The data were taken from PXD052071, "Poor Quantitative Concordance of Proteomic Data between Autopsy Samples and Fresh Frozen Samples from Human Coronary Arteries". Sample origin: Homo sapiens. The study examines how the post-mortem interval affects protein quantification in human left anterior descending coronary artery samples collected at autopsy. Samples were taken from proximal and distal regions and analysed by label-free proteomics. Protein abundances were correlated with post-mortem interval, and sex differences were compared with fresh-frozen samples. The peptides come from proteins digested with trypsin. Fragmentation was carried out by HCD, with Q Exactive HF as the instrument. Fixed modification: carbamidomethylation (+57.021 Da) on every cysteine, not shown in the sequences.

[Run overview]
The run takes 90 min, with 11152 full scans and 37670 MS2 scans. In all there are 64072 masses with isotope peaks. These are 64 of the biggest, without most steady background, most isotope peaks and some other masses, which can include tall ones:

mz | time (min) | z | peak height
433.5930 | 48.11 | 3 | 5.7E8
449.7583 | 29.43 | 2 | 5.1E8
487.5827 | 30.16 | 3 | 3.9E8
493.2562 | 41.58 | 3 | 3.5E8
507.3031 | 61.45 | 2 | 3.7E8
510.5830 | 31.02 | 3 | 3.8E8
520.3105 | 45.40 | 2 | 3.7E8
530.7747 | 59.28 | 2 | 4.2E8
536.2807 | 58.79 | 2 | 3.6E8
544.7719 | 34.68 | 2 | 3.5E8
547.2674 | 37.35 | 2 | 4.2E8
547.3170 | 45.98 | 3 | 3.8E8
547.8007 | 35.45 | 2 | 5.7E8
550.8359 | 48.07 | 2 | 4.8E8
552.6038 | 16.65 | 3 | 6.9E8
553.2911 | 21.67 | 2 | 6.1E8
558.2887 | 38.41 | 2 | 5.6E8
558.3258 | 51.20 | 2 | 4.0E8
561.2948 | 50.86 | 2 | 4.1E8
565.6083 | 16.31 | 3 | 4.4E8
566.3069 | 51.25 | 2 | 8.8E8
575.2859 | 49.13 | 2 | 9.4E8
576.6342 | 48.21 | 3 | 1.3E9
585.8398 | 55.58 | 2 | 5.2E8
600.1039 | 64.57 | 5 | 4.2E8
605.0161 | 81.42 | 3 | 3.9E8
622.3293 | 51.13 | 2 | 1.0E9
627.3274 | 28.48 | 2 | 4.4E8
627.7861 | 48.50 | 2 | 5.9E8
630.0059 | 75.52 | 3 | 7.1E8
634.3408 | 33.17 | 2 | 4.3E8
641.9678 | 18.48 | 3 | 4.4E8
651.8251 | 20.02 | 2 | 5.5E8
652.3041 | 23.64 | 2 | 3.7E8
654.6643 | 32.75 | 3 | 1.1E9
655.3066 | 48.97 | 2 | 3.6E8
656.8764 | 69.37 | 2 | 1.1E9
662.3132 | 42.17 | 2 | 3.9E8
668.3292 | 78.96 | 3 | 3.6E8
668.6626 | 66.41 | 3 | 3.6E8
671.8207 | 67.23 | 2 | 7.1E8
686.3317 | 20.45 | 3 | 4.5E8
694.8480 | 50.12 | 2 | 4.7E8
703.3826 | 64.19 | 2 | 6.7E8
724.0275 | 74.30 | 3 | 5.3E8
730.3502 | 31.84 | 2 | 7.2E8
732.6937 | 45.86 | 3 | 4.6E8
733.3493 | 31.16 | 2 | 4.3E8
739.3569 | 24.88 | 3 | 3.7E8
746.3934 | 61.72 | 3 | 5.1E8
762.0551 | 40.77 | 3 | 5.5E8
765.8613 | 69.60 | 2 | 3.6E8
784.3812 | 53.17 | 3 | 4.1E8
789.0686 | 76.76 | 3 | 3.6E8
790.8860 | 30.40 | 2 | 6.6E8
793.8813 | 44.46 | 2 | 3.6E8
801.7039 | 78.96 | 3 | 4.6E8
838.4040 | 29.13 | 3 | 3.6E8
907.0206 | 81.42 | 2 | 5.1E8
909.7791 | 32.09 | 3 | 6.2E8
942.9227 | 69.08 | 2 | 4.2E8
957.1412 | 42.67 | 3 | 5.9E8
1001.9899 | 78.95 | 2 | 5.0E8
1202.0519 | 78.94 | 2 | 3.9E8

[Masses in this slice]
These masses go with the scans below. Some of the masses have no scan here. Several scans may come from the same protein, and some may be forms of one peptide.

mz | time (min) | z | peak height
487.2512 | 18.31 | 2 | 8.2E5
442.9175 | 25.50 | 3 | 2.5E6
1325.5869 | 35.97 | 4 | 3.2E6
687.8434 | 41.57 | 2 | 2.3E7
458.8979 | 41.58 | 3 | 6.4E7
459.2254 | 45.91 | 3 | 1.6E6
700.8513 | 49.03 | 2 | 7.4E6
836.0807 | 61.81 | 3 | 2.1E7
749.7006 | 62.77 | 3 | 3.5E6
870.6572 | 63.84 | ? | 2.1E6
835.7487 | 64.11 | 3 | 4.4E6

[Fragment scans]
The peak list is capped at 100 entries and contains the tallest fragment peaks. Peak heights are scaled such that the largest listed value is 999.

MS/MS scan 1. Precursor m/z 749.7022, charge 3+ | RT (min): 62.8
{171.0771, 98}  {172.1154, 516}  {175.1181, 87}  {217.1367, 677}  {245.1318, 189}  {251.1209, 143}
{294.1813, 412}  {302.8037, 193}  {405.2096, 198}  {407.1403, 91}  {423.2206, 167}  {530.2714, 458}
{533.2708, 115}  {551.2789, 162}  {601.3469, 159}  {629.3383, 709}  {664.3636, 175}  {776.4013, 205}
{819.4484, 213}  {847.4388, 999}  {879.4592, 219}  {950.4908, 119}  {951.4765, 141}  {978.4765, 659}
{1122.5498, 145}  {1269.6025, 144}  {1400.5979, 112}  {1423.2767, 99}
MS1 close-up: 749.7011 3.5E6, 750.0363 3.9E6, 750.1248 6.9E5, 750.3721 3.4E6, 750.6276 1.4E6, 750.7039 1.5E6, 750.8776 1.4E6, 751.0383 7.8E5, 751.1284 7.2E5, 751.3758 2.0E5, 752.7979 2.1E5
Matched peaks: y2 at 294.1813, y3-H2O at 405.2096, y3 at 423.2206, b5 at 530.2714, y4-H2O at 533.2708, y4 at 551.2789, b6 at 629.3383, y5 at 664.3636, b7 at 776.4013, a8 at 819.4484, b8 at 847.4388, y7 at 879.4592, b9 at 978.4765, y9 at 1122.5498, y10 at 1269.6025
Top hit: RATSNVFAMFDQSQIQEFK
Posterior probability: 99%

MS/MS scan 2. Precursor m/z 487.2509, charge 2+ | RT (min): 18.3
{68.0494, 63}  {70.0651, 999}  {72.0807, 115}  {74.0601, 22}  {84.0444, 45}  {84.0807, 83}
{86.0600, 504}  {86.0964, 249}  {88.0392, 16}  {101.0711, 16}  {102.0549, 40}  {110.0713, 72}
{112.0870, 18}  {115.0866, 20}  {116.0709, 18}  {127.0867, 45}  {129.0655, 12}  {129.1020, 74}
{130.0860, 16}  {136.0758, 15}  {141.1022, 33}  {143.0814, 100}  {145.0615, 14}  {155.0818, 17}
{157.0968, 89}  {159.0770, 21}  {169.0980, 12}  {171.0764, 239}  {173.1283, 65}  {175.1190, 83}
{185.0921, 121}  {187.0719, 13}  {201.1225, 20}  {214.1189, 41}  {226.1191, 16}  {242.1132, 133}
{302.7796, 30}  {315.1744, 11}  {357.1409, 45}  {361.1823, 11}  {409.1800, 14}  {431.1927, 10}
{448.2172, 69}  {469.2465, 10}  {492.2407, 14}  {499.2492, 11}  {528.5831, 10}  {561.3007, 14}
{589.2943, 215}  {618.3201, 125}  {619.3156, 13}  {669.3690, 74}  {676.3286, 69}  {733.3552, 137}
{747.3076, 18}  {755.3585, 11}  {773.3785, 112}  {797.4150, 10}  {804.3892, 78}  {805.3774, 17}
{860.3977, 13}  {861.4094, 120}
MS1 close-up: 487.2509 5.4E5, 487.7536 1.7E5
Matched peaks: immonium P at 70.0651, immonium T at 74.0601, immonium L/I at 86.0964, immonium R-NH3 at 112.0870, a2 at 173.1283, y1 at 175.1190, b2 at 201.1225, y4 at 492.2407, y5 at 589.2943, y6 at 676.3286, y7 at 773.3785
Top hit: LSPSPTSQ[+0.9840]R
Posterior probability: 85%
Lower-ranked matches: none of these, probability 15%

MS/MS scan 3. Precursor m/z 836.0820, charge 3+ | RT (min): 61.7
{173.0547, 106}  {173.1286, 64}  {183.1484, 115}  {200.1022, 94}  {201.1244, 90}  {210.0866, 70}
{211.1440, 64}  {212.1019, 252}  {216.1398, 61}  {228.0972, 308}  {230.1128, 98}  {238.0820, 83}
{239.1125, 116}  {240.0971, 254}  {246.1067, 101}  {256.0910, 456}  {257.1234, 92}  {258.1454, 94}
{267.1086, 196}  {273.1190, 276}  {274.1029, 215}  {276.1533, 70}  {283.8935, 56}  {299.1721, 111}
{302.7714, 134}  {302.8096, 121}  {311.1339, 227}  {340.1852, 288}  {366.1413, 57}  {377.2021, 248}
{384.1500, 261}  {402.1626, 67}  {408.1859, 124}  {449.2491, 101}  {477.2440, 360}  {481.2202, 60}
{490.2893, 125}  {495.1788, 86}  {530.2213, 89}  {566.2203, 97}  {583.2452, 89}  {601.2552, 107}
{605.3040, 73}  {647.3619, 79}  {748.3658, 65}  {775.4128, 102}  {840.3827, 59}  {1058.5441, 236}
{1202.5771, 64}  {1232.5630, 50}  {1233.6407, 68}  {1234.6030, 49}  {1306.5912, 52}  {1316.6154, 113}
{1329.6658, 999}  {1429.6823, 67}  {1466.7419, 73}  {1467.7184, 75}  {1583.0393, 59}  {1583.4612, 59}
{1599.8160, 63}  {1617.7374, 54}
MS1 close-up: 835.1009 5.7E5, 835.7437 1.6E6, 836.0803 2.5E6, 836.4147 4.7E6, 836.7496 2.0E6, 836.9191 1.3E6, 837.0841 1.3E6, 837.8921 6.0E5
Matched peaks: b2 at 173.0547, int. PL-CO at 183.1484, int. QA at 200.1022, int. PL at 211.1440, int. TQ-H2O at 212.1019, int. TQ at 230.1128, int. EH-CO at 239.1125, a3 at 246.1067, b3-H2O at 256.0910, int. QQ at 257.1234, y2-H2O at 258.1454, int. EH at 267.1086, b3 at 274.1029, y2 at 276.1533, int. QAV at 299.1721, int. PLE at 340.1852, y3 at 377.2021, b4-H2O at 384.1500, b4 at 402.1626, int. PLEH at 477.2440, y4 at 490.2893, b5 at 530.2213, b6-H2O at 583.2452, b6 at 601.2552, y5 at 605.3040, y7 at 775.4128, y9 at 1058.5441, y12 at 1329.6658, b14-H2O at 1429.6823, y13 at 1466.7419
Top hit: DGTQQAVPLEHPSSPWGLN[+0.9840]LTEK isolated at M+1
Posterior probability: 90%

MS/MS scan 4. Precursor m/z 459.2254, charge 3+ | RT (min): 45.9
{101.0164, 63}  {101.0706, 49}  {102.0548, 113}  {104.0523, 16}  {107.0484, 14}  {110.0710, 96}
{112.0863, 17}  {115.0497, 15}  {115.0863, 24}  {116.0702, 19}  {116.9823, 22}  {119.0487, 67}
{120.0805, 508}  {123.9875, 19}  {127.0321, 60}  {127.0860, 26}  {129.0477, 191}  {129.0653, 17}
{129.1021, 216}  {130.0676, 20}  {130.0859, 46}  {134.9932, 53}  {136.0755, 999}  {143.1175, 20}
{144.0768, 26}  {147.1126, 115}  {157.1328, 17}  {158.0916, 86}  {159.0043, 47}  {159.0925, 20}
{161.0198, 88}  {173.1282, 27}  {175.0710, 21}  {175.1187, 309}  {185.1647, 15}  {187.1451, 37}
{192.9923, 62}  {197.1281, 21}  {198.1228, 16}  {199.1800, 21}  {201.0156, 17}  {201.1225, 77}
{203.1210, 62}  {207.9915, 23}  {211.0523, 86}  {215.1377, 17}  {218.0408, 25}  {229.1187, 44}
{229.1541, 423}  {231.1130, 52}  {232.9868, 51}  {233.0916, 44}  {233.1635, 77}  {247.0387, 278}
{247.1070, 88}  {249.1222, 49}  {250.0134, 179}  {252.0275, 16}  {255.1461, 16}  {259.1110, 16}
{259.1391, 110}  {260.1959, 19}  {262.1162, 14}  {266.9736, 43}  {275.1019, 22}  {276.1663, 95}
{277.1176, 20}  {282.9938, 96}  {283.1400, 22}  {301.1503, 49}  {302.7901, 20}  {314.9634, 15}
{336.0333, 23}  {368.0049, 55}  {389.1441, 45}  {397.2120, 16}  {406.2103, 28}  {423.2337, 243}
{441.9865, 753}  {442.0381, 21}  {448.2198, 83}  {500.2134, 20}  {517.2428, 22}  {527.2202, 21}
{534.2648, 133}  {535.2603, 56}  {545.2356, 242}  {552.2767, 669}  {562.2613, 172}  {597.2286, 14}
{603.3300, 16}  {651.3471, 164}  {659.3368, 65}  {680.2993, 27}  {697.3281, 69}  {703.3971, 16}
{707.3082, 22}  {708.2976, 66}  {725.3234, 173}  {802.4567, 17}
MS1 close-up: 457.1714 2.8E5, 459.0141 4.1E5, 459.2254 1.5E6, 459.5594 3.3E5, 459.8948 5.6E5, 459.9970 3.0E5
Matched peaks: immonium E at 102.0548, immonium R-NH3 at 112.0863, immonium F at 120.0805, immonium Y at 136.0755, y1-NH3 at 158.0916, y1 at 175.1187, int. VE-CO at 201.1225, int. VE at 229.1187, int. FT-H2O at 231.1130, int. FT at 249.1222, y2-NH3 at 259.1391, int. FN at 262.1162, y2 at 276.1663, int. EF at 277.1176, b3-H2O at 283.1400, b3 at 301.1503, y3-NH3 at 406.2103, y3 at 423.2337, b4 at 448.2198, y4-H2O at 534.2648, b5-NH3 at 545.2356, y4 at 552.2767, b5 at 562.2613, y5 at 651.3471, a6 at 697.3281, b6-H2O at 707.3082, b6-NH3 at 708.2976, b6 at 725.3234
Top hit: KGN[+0.9840]FNYVEFTR
Posterior probability: 98%

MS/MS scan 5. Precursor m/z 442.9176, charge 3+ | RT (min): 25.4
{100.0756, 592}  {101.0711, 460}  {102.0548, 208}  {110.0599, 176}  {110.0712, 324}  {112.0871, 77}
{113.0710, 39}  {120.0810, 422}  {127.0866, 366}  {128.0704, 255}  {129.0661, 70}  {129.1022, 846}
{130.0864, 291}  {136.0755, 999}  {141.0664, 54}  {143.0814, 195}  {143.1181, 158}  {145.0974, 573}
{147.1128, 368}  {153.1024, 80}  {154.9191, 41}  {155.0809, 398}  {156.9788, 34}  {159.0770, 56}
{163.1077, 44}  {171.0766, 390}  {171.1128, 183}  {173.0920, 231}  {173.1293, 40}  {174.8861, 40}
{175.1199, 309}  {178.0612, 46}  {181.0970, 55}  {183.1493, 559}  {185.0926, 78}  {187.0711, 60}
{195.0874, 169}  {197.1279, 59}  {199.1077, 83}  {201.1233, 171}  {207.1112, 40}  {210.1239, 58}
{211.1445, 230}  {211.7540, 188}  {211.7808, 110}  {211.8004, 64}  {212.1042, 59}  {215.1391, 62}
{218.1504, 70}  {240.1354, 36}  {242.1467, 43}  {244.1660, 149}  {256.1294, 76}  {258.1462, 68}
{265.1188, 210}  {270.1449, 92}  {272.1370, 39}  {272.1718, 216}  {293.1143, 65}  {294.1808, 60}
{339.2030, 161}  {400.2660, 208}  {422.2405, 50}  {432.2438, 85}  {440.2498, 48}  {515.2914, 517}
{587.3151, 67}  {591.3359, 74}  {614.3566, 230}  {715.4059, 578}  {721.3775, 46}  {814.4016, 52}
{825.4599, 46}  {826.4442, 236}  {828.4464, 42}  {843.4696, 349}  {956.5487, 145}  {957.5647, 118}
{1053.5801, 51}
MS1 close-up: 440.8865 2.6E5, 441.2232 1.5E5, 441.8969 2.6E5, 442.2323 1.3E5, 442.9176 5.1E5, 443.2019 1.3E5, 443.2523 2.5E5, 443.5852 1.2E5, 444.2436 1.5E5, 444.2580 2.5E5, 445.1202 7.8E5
Matched peaks: immonium Q at 101.0711, immonium R-NH3 at 112.0871, y1-H2O at 129.1022, y1-NH3 at 130.0864, a2 at 145.0974, y1 at 147.1128, b2-H2O at 155.0809, b2 at 173.0920, y2 at 244.1660, b3-H2O at 256.1294, y4++ at 258.1462, int. PLQ at 339.2030, y3 at 400.2660, y7++ at 422.2405, int. TPLQ at 440.2498, y4 at 515.2914, y5 at 614.3566, y6 at 715.4059, y7-H2O at 825.4599, y7-NH3 at 826.4442, y7 at 843.4696, y8 at 956.5487
Top hit: ATTPLQTVDRPK
Posterior probability: 99%

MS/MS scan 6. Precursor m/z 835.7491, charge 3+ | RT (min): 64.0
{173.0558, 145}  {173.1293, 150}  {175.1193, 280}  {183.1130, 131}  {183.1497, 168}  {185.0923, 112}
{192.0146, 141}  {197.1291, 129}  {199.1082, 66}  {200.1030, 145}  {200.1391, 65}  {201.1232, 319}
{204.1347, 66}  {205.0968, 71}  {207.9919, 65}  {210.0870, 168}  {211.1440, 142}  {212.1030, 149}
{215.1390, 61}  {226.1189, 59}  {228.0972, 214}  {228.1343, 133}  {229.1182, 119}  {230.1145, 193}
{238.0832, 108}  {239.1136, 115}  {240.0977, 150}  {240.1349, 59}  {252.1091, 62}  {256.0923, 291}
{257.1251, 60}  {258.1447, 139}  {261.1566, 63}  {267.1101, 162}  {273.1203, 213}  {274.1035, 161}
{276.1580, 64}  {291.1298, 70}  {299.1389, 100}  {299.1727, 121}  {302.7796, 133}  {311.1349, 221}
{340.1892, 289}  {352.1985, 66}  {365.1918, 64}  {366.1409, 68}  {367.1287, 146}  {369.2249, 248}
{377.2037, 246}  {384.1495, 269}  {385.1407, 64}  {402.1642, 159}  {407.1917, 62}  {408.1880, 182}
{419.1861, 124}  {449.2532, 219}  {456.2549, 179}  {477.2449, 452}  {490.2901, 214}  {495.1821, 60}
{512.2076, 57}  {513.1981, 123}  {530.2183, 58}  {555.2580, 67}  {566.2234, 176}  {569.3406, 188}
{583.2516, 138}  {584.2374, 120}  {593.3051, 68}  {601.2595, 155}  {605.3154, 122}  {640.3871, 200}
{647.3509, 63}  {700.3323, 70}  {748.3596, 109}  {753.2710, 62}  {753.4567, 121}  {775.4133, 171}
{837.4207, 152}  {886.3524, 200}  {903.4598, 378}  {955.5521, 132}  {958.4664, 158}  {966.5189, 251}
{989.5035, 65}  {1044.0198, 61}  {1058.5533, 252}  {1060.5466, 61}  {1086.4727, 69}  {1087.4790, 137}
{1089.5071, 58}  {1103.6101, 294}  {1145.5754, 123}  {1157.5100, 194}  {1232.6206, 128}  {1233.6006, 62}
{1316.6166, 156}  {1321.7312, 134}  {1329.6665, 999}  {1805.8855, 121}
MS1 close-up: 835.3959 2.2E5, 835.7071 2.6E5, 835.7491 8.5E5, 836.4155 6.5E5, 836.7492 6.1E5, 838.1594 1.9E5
Matched peaks: b2 at 173.0558, b3-H2O at 256.0923, y2-H2O at 258.1447, b3 at 274.1035, y2 at 276.1580, int. QAV at 299.1727, int. PLE at 340.1892, y3 at 377.2037, b4-H2O at 384.1495, b4-NH3 at 385.1407, b4 at 402.1642, int. PLEH at 477.2449, y4 at 490.2901, b5-H2O at 512.2076, b5-NH3 at 513.1981, b5 at 530.2183, int. PSSPW at 555.2580, b6-H2O at 583.2516, b6-NH3 at 584.2374, b6 at 601.2595, y5 at 605.3154, b7 at 700.3323, y7 at 775.4133, y16++ at 903.4598, y19-NH3++ at 1044.0198, y9 at 1058.5533, y10 at 1145.5754, y11 at 1232.6206, y12 at 1329.6665, y16 at 1805.8855
Top hit: DGTQQAVPLEHPSSPWGLN[+0.9840]LTEK
Posterior probability: 99%

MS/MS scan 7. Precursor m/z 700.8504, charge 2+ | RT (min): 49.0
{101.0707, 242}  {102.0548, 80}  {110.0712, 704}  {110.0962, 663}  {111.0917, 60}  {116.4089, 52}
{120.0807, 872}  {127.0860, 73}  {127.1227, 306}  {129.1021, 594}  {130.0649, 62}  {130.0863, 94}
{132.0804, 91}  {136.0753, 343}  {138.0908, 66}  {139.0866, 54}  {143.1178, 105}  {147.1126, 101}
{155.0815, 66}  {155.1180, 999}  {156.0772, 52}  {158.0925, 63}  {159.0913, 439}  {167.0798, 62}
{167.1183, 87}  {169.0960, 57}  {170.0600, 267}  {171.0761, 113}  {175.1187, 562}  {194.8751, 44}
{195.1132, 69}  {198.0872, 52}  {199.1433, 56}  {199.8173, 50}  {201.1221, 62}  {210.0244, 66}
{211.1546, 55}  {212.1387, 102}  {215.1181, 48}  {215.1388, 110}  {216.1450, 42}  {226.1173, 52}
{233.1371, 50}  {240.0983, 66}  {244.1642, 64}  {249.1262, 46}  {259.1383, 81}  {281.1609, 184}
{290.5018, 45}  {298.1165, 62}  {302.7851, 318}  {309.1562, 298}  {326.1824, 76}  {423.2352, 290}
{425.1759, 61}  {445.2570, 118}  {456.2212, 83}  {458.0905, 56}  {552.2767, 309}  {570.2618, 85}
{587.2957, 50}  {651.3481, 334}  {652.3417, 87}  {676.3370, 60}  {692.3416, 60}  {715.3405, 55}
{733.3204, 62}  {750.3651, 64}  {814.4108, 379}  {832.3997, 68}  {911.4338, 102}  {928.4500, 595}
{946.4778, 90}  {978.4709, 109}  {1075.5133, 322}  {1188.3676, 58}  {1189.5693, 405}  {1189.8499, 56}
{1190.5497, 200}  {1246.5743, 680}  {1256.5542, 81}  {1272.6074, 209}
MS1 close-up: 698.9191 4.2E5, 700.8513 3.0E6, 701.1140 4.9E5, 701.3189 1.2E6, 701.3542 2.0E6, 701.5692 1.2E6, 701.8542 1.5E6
Compared with scan 4, the neutral mass is about 25.03 Da heavier. Recurring here: that scan's y1, y3, y4 and y5. Shifted by that mass: scan 4's b3 to 326.1824, b5 to 587.2957, b6 to 750.3651.
Matched peaks: immonium E at 102.0548, immonium F at 120.0807, a1 at 127.1227, immonium Y at 136.0753, b1 at 155.1180, y1-NH3 at 158.0925, y1 at 175.1187, b2-NH3 at 195.1132, b2 at 212.1387, y2-NH3 at 259.1383, b3-NH3 at 309.1562, b3 at 326.1824, y3 at 423.2352, b4-NH3 at 456.2212, y4 at 552.2767, b5-NH3 at 570.2618, b5 at 587.2957, y5 at 651.3481, p-NH3++ at 692.3416, b6-NH3 at 733.3204, b6 at 750.3651, y6 at 814.4108, b7-NH3 at 832.3997, y7-NH3 at 911.4338, y7 at 928.4500, b8 at 978.4709, y8 at 1075.5133, y9 at 1189.5693, y10 at 1246.5743
Top hit: [+26.0157]-KGNFNYVEFTR
Posterior probability: 90%

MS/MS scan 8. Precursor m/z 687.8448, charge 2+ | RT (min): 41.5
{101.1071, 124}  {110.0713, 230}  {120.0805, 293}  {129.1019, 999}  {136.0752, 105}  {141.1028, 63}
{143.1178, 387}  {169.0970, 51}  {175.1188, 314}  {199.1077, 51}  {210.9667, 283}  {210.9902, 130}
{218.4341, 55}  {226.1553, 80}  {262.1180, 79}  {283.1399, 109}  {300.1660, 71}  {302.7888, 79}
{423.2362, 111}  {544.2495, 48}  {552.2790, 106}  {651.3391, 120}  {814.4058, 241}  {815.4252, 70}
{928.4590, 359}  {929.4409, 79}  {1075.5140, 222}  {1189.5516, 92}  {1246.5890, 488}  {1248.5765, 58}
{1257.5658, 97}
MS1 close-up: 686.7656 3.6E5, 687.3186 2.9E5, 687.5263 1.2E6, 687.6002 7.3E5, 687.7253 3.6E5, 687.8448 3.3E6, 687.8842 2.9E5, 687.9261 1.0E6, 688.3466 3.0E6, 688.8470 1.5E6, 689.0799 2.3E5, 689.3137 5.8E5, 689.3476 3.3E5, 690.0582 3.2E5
Against scan 4, this peptide measures about 0.98 Da lighter. Shared peaks include that scan's y1, y3, y4 and y5. Moved by the same mass: scan 4's b3 to 300.1660.
Matched peaks: a1 at 101.1071, immonium F at 120.0805, immonium Y at 136.0752, b2-NH3 at 169.0970, y1 at 175.1188, int. NF at 262.1180, b3-NH3 at 283.1399, b3 at 300.1660, y3 at 423.2362, b5-NH3 at 544.2495, y4 at 552.2790, y5 at 651.3391, y6 at 814.4058, y7 at 928.4590, y8 at 1075.5140, y9 at 1189.5516, y10 at 1246.5890
Top hit: KGNFNYVEFTR
Posterior probability: 99%

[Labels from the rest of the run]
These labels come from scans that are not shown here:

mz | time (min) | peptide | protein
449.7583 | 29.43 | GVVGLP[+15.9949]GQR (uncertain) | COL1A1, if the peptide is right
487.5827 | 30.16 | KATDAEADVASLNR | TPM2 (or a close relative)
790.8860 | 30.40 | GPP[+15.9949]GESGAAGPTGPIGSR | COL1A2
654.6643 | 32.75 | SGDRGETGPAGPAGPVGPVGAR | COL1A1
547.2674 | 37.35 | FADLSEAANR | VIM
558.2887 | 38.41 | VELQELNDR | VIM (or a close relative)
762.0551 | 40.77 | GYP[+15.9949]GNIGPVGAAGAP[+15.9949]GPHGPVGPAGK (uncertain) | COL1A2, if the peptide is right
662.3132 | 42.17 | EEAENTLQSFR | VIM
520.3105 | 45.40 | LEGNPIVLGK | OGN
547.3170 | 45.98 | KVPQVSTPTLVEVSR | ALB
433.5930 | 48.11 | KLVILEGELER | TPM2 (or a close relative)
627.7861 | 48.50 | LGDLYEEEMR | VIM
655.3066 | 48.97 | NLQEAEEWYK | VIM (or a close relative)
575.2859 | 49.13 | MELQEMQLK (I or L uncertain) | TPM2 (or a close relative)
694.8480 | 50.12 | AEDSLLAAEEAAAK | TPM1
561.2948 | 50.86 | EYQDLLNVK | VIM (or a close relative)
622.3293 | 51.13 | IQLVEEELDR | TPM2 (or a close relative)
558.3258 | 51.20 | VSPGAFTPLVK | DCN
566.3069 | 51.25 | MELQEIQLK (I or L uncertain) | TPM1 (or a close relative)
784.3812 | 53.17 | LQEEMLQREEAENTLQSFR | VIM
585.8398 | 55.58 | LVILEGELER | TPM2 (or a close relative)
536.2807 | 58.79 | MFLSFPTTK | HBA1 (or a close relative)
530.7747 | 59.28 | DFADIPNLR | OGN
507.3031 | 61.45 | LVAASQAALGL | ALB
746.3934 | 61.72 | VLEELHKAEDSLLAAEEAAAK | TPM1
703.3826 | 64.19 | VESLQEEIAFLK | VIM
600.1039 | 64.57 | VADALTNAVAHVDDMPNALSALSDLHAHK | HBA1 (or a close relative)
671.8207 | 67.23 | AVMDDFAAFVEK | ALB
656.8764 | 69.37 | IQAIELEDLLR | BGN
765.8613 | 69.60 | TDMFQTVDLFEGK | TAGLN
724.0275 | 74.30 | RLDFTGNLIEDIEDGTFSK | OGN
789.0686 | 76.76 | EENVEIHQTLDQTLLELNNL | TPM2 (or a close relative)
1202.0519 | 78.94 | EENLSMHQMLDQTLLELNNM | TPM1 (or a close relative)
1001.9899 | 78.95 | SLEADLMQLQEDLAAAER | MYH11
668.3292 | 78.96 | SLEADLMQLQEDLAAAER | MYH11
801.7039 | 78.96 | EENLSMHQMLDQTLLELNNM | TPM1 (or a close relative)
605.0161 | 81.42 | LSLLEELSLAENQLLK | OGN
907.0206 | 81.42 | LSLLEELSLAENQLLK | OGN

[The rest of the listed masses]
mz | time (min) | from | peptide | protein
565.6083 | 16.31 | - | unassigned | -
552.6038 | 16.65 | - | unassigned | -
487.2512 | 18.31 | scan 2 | LSPSPTSQ[+0.9840]R | LMNA
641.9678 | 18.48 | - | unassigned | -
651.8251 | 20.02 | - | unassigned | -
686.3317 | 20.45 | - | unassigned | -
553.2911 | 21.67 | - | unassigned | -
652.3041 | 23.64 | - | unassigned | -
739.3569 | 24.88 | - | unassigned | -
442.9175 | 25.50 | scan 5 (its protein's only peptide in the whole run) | ATTPLQTVDRPK | SORBS2 (or a close relative) (rests on one peptide)
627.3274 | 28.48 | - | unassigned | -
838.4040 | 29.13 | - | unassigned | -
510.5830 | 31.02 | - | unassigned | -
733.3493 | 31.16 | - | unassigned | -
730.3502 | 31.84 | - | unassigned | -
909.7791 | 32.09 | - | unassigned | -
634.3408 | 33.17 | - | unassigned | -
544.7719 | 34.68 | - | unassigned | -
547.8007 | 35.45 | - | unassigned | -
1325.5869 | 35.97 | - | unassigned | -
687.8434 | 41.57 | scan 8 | KGNFNYVEFTR | MYL9
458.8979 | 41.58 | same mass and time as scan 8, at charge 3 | KGNFNYVEFTR | MYL9
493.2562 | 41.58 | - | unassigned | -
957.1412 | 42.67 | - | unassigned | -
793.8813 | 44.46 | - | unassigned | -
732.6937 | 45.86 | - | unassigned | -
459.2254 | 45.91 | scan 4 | KGN[+0.9840]FNYVEFTR | MYL9
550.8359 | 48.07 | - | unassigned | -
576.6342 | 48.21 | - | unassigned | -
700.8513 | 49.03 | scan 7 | [+26.0157]-KGNFNYVEFTR | MYL9
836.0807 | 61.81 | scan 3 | DGTQQAVPLEHPSSPWGLN[+0.9840]LTEK isolated at M+1 | LTBP2
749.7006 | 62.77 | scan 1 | RATSNVFAMFDQSQIQEFK | MYL9 (or a close relative)
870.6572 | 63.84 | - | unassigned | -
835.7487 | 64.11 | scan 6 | DGTQQAVPLEHPSSPWGLN[+0.9840]LTEK | LTBP2
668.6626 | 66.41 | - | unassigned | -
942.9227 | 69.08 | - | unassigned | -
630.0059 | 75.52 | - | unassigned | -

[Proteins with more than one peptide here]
- Scans 1, 4, 7 and 8: 2 peptides of Myosin regulatory light polypeptide 9 (MYL9, P24844). These scans cover residues 17-35 and 151-161 of its 172 residues. 1 of the peptides could also come from a close relative.